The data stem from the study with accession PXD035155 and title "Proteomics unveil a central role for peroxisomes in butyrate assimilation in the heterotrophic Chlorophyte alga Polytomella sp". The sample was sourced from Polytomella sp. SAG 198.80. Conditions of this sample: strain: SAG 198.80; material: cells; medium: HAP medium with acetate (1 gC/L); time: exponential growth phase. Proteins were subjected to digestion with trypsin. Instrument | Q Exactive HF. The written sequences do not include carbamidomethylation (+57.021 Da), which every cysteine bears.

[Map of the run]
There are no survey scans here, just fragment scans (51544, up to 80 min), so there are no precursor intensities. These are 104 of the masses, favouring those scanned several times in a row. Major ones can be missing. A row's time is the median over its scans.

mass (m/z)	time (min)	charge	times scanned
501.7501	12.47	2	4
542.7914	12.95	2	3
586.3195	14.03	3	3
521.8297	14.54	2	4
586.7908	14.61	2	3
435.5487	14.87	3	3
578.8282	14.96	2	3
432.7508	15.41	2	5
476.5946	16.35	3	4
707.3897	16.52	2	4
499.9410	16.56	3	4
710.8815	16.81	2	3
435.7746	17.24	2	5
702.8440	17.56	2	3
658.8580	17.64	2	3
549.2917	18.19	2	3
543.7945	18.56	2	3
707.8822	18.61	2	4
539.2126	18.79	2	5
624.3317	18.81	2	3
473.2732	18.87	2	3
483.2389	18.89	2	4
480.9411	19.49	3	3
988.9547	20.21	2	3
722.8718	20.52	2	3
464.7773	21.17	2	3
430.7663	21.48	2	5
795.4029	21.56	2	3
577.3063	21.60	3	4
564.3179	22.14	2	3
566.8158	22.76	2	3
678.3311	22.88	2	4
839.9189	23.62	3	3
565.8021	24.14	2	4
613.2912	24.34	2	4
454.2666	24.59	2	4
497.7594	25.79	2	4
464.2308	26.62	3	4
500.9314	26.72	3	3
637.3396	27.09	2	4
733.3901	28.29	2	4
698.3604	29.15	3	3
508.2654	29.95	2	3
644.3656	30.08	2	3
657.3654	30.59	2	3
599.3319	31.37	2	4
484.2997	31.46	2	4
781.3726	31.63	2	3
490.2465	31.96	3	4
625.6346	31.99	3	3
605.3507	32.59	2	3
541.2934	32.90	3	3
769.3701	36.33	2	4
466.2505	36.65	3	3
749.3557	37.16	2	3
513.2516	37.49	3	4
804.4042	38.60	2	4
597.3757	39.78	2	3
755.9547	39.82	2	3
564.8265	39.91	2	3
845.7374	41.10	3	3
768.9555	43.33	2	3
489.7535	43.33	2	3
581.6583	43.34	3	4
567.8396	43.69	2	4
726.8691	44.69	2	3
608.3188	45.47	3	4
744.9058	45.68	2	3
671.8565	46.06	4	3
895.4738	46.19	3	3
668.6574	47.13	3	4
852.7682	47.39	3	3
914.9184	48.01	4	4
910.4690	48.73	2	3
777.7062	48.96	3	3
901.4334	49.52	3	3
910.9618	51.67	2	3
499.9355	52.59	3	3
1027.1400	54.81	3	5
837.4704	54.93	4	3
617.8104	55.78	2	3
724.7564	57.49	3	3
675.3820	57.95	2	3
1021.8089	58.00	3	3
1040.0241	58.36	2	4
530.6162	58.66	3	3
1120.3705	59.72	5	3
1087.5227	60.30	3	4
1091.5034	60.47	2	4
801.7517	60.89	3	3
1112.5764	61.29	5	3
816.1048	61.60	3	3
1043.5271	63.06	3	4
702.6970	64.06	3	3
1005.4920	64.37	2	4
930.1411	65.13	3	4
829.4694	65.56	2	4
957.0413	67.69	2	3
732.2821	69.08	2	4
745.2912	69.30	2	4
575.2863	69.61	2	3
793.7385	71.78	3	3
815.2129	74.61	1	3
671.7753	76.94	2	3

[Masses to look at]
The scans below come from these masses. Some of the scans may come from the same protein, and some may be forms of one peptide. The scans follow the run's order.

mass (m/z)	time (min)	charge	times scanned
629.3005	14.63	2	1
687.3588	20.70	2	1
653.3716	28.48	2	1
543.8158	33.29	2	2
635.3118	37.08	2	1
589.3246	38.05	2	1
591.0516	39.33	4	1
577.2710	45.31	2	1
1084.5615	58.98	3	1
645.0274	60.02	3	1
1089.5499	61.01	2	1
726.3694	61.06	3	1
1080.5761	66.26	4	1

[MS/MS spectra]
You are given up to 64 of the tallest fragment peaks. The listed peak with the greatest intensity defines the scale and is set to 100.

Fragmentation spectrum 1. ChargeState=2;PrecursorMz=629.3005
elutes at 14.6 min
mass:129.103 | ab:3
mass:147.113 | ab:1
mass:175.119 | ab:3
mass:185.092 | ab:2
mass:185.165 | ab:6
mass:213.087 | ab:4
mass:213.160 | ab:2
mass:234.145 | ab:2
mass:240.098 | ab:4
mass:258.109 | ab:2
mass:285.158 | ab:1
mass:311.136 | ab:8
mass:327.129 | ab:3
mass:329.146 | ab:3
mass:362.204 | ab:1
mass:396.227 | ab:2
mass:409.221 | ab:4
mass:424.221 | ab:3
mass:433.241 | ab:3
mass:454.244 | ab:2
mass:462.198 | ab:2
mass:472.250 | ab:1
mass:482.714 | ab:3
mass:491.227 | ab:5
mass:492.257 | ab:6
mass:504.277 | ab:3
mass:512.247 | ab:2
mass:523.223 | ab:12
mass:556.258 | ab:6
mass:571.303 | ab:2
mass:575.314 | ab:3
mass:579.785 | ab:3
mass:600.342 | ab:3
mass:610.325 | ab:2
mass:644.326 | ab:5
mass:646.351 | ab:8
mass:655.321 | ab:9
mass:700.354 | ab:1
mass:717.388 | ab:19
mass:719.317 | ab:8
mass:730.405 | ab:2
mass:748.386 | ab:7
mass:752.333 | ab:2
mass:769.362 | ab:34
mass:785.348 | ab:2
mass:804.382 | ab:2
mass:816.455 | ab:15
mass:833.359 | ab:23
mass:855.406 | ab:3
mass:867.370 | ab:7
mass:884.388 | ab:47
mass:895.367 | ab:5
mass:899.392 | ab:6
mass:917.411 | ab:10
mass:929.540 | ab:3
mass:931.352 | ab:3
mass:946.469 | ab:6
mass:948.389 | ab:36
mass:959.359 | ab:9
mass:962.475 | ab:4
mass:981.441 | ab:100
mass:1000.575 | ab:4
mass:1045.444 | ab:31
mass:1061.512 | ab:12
Sequences that fit:
* IVPDNYM[Oxidation]YAR (prob. 99%)
Explained peaks: 175.119: y1 +R, 409.221: y3 +YA, 556.258: y4 +M[Oxidation], 719.317: y5 +Y, 833.359: y6 +N, 948.389: y7 +D, 1045.444: y8 +P, 523.223: y8^2, 213.160: b2 +IV, 492.257: y4-CH4SO, 655.321: y5-CH4SO, 769.362: y6-CH4SO, 884.388: y7-CH4SO, 931.352: y7-NH3, 981.441: y8-CH4SO, 491.227: y8-CH4SO^2, 185.165: a2, 327.129: internal-PDN

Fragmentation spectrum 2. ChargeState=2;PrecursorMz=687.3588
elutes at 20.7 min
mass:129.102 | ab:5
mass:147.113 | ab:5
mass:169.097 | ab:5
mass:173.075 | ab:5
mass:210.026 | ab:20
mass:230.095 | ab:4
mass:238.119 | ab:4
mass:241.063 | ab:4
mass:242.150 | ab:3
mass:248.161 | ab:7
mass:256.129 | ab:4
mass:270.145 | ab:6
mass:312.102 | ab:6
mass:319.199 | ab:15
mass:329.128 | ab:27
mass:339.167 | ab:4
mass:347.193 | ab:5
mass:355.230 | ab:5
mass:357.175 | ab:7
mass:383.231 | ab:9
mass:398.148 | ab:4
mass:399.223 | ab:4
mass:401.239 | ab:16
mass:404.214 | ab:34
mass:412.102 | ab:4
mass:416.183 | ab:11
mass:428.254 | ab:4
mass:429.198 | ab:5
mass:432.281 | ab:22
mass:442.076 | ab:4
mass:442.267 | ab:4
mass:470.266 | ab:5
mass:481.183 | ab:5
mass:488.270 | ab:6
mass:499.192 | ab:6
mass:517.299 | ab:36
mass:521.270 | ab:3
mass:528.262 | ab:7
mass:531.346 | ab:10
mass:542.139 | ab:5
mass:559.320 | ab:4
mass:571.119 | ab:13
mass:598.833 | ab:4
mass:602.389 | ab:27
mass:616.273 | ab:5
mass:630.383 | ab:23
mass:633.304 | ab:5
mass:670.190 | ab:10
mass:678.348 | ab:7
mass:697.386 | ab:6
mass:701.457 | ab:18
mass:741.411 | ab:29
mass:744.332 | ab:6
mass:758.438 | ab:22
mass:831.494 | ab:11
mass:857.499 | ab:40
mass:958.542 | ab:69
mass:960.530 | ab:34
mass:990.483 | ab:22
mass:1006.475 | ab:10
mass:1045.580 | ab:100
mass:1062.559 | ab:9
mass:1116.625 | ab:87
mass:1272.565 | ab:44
Sequences that fit:
* CPASTVQILGAEK (prob. 99%)
Explained peaks: 147.113: y1 +K, 347.193: y3 +AE, 404.214: y4 +G, 517.299: y5 +L, 630.383: y6 +I, 758.438: y7 +Q, 857.499: y8 +V, 958.542: y9 +T, 1045.580: y10 +S, 1116.625: y11 +A, 329.128: b3 +CPA, 616.273: b6 +STV, 744.332: b7 +Q, 129.102: y1-H2O, 741.411: y7-NH3, 598.833: y12-NH3^2, 398.148: b4-H2O, 499.192: b5-H2O, 230.095: a2, 678.348: prec-H2O^2, 169.097: internal-PA, 238.119: internal-PAS-H2O, 242.150: internal-QI, 256.129: internal-PAS, 357.175: internal-PAST, 442.267: internal-TVQI

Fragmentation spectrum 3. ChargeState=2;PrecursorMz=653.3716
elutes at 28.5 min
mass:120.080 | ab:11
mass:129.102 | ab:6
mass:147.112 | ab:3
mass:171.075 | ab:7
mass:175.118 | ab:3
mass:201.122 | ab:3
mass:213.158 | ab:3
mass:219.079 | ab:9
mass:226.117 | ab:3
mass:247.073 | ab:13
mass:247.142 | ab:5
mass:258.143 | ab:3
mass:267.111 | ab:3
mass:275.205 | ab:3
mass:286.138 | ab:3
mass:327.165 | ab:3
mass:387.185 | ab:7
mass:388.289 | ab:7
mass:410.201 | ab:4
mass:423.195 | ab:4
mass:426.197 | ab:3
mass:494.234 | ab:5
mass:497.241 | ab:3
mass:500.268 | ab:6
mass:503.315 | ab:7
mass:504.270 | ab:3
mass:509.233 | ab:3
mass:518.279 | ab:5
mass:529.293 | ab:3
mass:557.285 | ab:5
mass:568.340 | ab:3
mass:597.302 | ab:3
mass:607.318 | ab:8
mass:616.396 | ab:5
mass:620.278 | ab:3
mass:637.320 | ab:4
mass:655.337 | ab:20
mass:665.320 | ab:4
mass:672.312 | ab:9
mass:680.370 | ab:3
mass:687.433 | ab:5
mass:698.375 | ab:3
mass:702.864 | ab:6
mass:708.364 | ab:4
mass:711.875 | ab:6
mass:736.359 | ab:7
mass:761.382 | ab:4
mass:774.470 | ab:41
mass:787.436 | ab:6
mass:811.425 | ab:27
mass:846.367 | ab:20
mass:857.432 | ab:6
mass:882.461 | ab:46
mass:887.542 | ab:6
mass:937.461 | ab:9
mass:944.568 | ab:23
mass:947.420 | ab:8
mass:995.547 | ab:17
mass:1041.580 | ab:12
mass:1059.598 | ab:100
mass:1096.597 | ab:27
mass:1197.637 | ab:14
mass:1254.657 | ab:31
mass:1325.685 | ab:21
Sequences that fit:
* FVDGISALDLKK (prob. 99%)
Explained peaks: 147.112: y1 +K, 275.205: y2 +K, 388.289: y3 +L, 503.315: y4 +D, 616.396: y5 +L, 687.433: y6 +A, 774.470: y7 +S, 887.542: y8 +I, 944.568: y9 +G, 1059.598: y10 +D, 247.142: b2 +FV, 129.102: y1-H2O, 1041.580: y10-H2O, 258.143: internal-GIS, 286.138: internal-DGI, 387.185: internal-SALD, 120.080: imm F

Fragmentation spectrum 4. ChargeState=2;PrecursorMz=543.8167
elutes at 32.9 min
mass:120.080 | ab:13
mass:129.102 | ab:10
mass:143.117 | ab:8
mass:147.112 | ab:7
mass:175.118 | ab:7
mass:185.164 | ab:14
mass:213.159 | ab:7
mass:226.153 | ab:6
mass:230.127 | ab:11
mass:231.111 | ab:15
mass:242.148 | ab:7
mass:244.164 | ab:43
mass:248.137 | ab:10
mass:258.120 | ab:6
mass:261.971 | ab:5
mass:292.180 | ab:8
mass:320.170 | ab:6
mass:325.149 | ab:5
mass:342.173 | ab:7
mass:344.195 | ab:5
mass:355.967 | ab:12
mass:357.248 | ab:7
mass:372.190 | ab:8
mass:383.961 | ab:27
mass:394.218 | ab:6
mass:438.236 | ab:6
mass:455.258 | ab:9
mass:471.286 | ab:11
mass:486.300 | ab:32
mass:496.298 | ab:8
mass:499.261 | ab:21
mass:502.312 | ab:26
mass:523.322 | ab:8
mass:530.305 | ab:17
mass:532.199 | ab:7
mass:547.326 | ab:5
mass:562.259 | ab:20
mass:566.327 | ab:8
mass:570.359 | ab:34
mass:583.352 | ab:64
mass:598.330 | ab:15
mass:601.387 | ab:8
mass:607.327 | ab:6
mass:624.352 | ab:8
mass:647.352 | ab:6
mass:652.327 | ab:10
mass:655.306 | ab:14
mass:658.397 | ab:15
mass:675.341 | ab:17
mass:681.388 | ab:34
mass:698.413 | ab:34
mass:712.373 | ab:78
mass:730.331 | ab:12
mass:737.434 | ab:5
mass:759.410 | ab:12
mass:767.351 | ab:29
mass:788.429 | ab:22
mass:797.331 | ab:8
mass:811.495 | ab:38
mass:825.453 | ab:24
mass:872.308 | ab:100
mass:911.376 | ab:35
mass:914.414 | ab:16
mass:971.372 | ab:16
Sequences that fit:
* QFLQVNLPK (prob. 99%)
Explained peaks: 147.112: y1 +K, 244.164: y2 +P, 357.248: y3 +L, 471.286: y4 +N, 570.359: y5 +V, 698.413: y6 +Q, 811.495: y7 +L, 129.102: y1-H2O, 226.153: y2-H2O, 681.388: y6-NH3, 258.120: b2-H2O, 372.190: b3-NH3, 499.261: b4-H2O, 598.330: b5-H2O, 712.373: b6-H2O, 825.453: b7-H2O, 248.137: a2, 342.173: internal-QVN, 455.258: internal-LQVN, 120.080: imm F

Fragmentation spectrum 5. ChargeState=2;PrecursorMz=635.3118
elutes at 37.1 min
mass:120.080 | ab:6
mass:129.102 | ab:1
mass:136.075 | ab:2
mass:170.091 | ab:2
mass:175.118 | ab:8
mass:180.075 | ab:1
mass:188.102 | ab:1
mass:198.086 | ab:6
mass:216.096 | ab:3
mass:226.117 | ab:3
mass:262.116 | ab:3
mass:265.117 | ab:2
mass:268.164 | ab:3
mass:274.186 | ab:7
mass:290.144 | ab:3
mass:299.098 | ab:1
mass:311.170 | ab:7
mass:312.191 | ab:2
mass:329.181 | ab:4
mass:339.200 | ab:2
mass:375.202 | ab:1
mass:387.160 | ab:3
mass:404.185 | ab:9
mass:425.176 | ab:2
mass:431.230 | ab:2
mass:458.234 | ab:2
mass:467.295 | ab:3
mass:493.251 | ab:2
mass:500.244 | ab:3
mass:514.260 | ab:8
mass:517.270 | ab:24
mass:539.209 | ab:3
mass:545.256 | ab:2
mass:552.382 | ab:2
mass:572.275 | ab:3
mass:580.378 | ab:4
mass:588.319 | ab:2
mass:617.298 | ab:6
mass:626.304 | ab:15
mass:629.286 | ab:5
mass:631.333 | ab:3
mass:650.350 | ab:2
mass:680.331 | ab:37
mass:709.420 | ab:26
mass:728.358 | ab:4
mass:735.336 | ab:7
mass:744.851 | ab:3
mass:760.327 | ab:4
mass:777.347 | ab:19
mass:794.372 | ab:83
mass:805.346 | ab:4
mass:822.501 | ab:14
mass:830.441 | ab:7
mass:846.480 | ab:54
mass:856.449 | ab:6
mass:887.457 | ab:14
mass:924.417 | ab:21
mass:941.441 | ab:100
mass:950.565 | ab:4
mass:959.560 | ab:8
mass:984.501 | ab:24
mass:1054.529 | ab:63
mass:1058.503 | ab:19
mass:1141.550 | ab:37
Sequences that fit:
* QSLFNYLNDR (prob. 99%)
Explained peaks: 175.118: y1 +R, 290.144: y2 +D, 404.185: y3 +N, 517.270: y4 +L, 680.331: y5 +Y, 794.372: y6 +N, 941.441: y7 +F, 1054.529: y8 +L, 1141.550: y9 +S, 216.096: b2 +QS, 329.181: b3 +L, 387.160: y3-NH3, 500.244: y4-NH3, 777.347: y6-NH3, 924.417: y7-NH3, 198.086: b2-H2O, 311.170: b3-H2O, 458.234: b4-H2O, 572.275: b5-H2O, 735.336: b6-H2O, 188.102: a2, 626.304: prec-H2O^2, 262.116: internal-FN, 375.202: internal-LFN, 425.176: internal-FNY, 120.080: imm F, 136.075: imm Y

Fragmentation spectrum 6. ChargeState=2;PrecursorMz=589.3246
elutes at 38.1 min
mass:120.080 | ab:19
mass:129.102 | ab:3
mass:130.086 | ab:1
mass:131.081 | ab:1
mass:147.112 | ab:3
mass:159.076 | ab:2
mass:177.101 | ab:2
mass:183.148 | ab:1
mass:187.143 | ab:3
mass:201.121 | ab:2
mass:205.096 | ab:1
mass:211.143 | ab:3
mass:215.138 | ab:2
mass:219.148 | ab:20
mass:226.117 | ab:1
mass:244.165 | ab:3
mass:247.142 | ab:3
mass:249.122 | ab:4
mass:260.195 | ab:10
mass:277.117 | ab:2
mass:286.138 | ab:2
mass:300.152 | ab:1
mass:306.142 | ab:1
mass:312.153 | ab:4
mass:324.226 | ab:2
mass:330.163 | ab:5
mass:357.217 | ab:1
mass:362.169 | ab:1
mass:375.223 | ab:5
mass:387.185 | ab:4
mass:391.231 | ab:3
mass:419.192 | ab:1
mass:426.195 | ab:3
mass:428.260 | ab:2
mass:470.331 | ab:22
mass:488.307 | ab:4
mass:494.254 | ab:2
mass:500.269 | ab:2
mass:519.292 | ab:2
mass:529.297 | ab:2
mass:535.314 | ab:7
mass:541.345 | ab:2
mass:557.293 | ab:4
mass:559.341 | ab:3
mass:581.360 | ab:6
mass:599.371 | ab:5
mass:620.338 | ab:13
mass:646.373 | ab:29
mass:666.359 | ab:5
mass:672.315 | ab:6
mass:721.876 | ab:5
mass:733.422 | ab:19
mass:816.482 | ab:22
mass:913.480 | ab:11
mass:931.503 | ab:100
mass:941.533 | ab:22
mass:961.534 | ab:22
Relative to scan 3, this peptide measures about 128.09 Da lighter. The peaks in common include scan 3's b2 and y1. Shifted by that mass: that scan's y3 to 260.195 (y2 here), y4 to 375.223 (y3 here), y5 to 488.307 (y4 here), y6 to 559.341 (y5 here), y7 to 646.373 (y6 here).
Sequences that fit:
* FVDGISALDLK (prob. 99%)
Explained peaks: 147.112: y1 +K, 260.195: y2 +L, 375.223: y3 +D, 488.307: y4 +L, 559.341: y5 +A, 646.373: y6 +S, 816.482: y8 +GI, 931.503: y9 +D, 247.142: b2 +FV, 362.169: b3 +D, 419.192: b4 +G, 129.102: y1-H2O, 130.086: y1-NH3, 219.148: a2, 131.081: internal-SA-CO, 159.076: internal-SA, 201.121: internal-IS, 286.138: internal-DGI, 300.152: internal-ALD, 387.185: internal-SALD, 120.080: imm F

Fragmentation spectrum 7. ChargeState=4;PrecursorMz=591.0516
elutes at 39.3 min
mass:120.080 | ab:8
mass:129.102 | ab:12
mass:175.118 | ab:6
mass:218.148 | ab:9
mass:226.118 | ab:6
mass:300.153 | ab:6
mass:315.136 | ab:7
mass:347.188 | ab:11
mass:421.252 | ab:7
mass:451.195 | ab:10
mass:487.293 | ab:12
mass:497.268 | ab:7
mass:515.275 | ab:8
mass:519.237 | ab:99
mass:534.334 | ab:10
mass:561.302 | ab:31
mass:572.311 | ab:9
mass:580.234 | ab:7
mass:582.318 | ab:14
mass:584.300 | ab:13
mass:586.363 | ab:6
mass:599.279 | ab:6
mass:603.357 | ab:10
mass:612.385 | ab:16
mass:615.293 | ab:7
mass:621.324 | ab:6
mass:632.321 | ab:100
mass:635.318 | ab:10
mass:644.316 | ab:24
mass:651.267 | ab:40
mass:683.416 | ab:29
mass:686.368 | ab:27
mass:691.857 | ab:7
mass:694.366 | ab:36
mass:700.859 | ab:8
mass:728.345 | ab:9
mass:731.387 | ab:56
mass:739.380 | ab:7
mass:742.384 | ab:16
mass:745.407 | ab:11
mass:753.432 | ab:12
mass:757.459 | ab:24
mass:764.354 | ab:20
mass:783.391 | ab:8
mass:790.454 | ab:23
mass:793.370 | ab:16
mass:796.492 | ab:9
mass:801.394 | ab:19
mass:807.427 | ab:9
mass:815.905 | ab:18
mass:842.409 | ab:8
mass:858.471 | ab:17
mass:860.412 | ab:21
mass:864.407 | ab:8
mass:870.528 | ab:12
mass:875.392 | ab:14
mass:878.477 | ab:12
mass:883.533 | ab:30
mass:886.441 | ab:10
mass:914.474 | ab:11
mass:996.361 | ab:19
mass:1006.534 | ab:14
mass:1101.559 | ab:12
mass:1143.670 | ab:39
Sequences that fit:
* DKGTLSEEKLGELTEVLGDEAK (prob. 90%)
Explained peaks: 218.148: y2 +AK, 347.188: y3 +E, 519.237: y5 +GD, 632.321: y6 +L, 731.387: y7 +V, 515.275: b5, 1101.559: b10, 644.316: b12^2 +GE, 700.859: b13^2 +L, 815.905: b15^2 +TE, 129.102: y1-H2O, 615.293: y6-NH3, 842.409: y8-H2O, 226.118: b2-H2O, 497.268: b5-H2O, 584.300: b6-H2O, 635.318: b12-H2O^2, 691.857: b13-H2O^2, 742.384: b14-H2O^2, 300.153: internal-LGE
Further peaks fit a co-eluting peptide: HAVLICLAQIAEGCSK (3+), giving 421.252: b4, 451.195: y4, 534.334: b5, 580.234: y5, 651.267: y6, 694.366: b6, 764.354: y7, 878.477: b8, 1006.534: b9

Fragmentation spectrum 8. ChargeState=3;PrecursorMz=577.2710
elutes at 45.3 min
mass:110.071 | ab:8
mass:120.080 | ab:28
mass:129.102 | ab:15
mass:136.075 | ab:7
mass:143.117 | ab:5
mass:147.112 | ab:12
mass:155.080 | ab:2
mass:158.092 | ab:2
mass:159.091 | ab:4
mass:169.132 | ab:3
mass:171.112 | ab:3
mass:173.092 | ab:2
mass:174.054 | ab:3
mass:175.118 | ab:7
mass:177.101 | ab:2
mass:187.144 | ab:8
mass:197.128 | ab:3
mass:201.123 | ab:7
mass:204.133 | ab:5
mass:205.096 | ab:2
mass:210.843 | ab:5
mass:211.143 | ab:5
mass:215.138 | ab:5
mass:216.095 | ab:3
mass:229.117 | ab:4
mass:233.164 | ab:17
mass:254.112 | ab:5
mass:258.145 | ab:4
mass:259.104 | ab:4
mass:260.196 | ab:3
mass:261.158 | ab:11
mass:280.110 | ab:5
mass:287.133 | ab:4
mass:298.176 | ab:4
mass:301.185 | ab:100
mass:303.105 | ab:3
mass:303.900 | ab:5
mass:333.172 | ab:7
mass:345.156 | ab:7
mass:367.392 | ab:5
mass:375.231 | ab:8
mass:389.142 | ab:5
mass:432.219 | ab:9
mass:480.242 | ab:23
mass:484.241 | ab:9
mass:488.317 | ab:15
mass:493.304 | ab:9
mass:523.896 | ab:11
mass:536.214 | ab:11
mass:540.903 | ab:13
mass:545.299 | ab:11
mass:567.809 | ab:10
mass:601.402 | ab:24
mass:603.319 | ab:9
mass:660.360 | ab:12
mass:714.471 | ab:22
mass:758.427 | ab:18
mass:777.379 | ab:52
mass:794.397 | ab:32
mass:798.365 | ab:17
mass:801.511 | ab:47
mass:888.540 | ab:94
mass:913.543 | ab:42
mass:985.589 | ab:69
Sequences that fit:
* LDCFLDTATNVFGEK (prob. 99%)
Explained peaks: 147.112: y1 +K, 333.172: y3 +GE, 480.242: y4 +F, 794.397: y7 +TNV, 229.117: b2 +LD, 389.142: b3 +C, 536.214: b4 +F, 129.102: y1-H2O, 258.145: y2-H2O, 777.379: y7-NH3, 201.123: a2, 287.133: internal-ATN, 120.080: imm F

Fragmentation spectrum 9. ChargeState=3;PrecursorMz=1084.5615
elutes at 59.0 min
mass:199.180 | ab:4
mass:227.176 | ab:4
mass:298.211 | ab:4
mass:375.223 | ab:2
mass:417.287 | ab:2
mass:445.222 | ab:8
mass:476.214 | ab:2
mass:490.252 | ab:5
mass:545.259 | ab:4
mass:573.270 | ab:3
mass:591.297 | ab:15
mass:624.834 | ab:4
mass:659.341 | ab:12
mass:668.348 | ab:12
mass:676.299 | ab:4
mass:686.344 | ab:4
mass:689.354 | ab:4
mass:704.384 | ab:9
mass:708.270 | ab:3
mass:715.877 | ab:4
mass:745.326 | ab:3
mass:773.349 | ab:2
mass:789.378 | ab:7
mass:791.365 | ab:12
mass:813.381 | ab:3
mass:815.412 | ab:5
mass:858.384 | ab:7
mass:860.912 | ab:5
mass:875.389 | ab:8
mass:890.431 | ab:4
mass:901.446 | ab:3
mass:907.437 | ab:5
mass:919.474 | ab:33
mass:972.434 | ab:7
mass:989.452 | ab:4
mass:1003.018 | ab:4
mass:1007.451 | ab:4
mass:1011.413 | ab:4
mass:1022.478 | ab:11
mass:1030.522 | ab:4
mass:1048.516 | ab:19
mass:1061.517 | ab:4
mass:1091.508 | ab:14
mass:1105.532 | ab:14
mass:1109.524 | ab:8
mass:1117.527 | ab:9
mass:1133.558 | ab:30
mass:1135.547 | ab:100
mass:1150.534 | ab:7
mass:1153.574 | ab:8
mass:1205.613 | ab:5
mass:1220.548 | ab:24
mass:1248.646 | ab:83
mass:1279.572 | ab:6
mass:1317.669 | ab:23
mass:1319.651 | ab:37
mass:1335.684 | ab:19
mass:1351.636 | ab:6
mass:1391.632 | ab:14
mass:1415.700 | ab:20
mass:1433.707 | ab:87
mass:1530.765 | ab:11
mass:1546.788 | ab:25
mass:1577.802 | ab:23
Sequences that fit:
* LIAFKPFSSAADSLEQINAISESQLTDDLK (prob. 99%)
Explained peaks: 375.223: y3 +DLK, 490.252: y4 +D, 591.297: y5 +T, 704.384: y6 +L, 919.474: y8 +SQ, 1048.516: y9 +E, 1135.547: y10 +S, 1319.651: y12 +AI, 1433.707: y13 +N, 1546.788: y14 +I, 227.176: b2 +LI, 298.211: b3 +A, 1248.646: b12, 624.834: b12^2, 1335.684: b13 +S, 668.348: b13^2, 1577.802: b15 +LE, 815.412: y7-NH3, 901.446: y8-H2O, 1030.522: y9-H2O, 1117.527: y10-H2O, 1415.700: y13-H2O, 1317.669: b13-H2O, 659.341: b13-H2O^2, 715.877: b14-H2O^2, 199.180: a2

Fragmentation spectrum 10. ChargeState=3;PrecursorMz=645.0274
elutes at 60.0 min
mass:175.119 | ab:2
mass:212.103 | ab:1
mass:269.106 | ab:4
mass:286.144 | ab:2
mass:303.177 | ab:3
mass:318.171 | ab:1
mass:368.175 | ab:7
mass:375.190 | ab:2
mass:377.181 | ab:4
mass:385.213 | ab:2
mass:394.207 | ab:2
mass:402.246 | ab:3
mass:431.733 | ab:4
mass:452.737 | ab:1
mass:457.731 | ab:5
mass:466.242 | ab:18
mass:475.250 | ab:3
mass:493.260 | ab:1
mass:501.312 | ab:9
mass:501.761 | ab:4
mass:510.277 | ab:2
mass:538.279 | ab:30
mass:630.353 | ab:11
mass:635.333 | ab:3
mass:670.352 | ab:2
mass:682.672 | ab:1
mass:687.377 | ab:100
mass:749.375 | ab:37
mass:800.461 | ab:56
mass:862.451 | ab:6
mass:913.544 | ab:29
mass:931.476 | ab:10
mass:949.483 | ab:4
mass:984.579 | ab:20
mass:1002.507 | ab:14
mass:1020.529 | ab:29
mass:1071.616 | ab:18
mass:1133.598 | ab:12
Sequences that fit:
* MHVVAPNLSALIGEVVGAR (prob. 99%)
Explained peaks: 175.119: y1 +R, 303.177: y3 +GA, 402.246: y4 +V, 501.312: y5 +V, 630.353: y6 +E, 687.377: y7 +G, 800.461: y8 +I, 913.544: y9 +L, 984.579: y10 +A, 1071.616: y11 +S, 269.106: b2 +MH, 368.175: b3 +V, 538.279: b5 +VA, 635.333: b6 +P, 318.171: b6^2, 749.375: b7 +N, 375.190: b7^2, 862.451: b8 +L, 431.733: b8^2, 949.483: b9 +S, 475.250: b9^2, 1020.529: b10 +A, 670.352: y7-NH3, 931.476: b9-H2O, 466.242: b9-H2O^2, 1002.507: b10-H2O, 501.761: b10-H2O^2, 212.103: internal-PN

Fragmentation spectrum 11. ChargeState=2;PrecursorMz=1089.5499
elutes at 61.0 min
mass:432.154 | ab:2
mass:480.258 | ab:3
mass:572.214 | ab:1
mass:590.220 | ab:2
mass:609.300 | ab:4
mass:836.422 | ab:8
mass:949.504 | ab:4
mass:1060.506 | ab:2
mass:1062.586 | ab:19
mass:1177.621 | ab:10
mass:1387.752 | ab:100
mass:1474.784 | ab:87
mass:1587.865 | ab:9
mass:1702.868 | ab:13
Sequences that fit:
* ASMGQDISPIDLINIESFAR with an M+1 precursor (prob. 99%)
Explained peaks: 480.258: y4, 609.300: y5 +E, 836.422: y7 +NI, 949.504: y8 +I, 1062.586: y9 +L, 1177.621: y10 +D, 1387.752: y12 +PI, 1474.784: y13 +S, 1587.865: y14 +I, 590.220: b6, 572.214: b6-H2O, 432.154: internal-MGQD

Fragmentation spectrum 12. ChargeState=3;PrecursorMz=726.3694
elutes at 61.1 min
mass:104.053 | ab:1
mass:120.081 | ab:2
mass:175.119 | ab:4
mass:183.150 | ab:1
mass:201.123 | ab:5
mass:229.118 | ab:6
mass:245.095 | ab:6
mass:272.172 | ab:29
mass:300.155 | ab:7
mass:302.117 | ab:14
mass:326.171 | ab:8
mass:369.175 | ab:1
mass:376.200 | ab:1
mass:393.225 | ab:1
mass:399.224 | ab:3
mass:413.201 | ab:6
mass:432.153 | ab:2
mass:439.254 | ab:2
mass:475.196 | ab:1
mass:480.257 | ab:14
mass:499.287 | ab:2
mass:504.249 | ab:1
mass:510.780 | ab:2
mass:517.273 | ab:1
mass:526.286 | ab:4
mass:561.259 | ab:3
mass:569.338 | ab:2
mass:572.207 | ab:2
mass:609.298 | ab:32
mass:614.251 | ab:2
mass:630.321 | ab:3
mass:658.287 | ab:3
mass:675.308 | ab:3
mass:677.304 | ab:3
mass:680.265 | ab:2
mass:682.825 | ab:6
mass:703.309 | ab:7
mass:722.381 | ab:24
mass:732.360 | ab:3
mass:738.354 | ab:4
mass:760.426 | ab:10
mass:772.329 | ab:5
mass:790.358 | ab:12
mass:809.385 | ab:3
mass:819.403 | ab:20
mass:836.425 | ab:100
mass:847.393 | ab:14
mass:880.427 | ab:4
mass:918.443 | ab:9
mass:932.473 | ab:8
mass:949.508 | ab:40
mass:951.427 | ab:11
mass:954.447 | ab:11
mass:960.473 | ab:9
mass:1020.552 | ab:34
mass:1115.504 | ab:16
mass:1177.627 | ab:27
Sequences that fit:
* ASMGQDISPIDLINIESFAR (prob. 99%)
Explained peaks: 175.119: y1 +R, 393.225: y3 +FA, 480.257: y4 +S, 609.298: y5 +E, 722.381: y6 +I, 836.425: y7 +N, 949.508: y8 +I, 1177.627: y10 +DL, 475.196: b5, 703.309: b7 +DI, 1115.504: b11, 376.200: y3-NH3, 819.403: y7-NH3, 572.207: b6-H2O, 772.329: b8-H2O, 675.308: a7, 201.123: internal-IS, 229.118: internal-DI, 326.171: internal-PID, 413.201: internal-DISP, 432.153: internal-MGQD, 439.254: internal-PIDL, 104.053: imm M, 120.081: imm F

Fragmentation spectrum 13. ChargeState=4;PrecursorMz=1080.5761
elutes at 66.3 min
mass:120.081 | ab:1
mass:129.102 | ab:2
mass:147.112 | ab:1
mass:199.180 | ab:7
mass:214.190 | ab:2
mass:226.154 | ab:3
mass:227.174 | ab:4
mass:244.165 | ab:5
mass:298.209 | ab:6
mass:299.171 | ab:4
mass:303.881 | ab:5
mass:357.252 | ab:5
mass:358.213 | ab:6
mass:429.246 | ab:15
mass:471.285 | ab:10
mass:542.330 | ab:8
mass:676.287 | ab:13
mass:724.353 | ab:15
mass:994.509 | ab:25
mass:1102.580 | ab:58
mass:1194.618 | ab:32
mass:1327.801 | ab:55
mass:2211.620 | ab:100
Relative to scan 4, this peptide measures about 3232.66 Da heavier. Recurring here: that scan's y1, y2, y3 and y4.
Sequences that fit:
* LIAFKPFSSAADSLEQINAISESQLTDDLKQFLQVNLPK (prob. 60%)
Explained peaks: 147.112: y1 +K, 244.165: y2 +P, 357.252: y3 +L, 471.285: y4 +N, 1327.801: y11, 227.174: b2 +LI, 298.209: b3 +A, 1102.580: b21^2, 129.102: y1-H2O, 226.154: y2-H2O, 199.180: a2, 299.171: internal-INA, 120.081: imm F

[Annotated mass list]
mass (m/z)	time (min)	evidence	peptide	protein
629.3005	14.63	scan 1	IVPDNYM[Oxidation]YAR	Nucleolar protein 56 (A0A7S0YB79)
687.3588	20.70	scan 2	CPASTVQILGAEK	Nucleolar protein 56 (A0A7S0YB79)
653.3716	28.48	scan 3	FVDGISALDLKK	Nucleolar protein 56 (A0A7S0YB79)
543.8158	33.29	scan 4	QFLQVNLPK	Nucleolar protein 56 (A0A7S0YB79)
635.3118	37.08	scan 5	QSLFNYLNDR	Nucleolar protein 56 (A0A7S0YB79)
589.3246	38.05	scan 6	FVDGISALDLK	Nucleolar protein 56 (A0A7S0YB79)
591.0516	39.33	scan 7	DKGTLSEEKLGELTEVLGDEAK	Nucleolar protein 56 (A0A7S0YB79)
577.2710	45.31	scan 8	LDCFLDTATNVFGEK	Nucleolar protein 56 (A0A7S0YB79)
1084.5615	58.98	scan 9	LIAFKPFSSAADSLEQINAISESQLTDDLK	Nucleolar protein 56 (A0A7S0YB79)
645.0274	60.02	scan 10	MHVVAPNLSALIGEVVGAR	Nucleolar protein 56 (A0A7S0YB79)
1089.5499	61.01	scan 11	ASMGQDISPIDLINIESFAR with an M+1 precursor	Nucleolar protein 56 (A0A7S0YB79)
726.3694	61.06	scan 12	ASMGQDISPIDLINIESFAR	Nucleolar protein 56 (A0A7S0YB79)
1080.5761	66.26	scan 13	LIAFKPFSSAADSLEQINAISESQLTDDLKQFLQVNLPK (uncertain)	Nucleolar protein 56 (A0A7S0YB79), if the peptide is right

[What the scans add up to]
- Scans 1, 2, 3, 4, 5, 6, 7, 8, 9, 10, 11 and 12: 11 peptides of Nucleolar protein 56 (PPAR00522_LOCUS3301, A0A7S0YB79, Polytomella parva). These scans cover residues 47-85, 135-146, 206-215, 222-243, 253-272, 282-310, 324-336 and 385-399 of its 478 residues. Scan 13 may belong here too.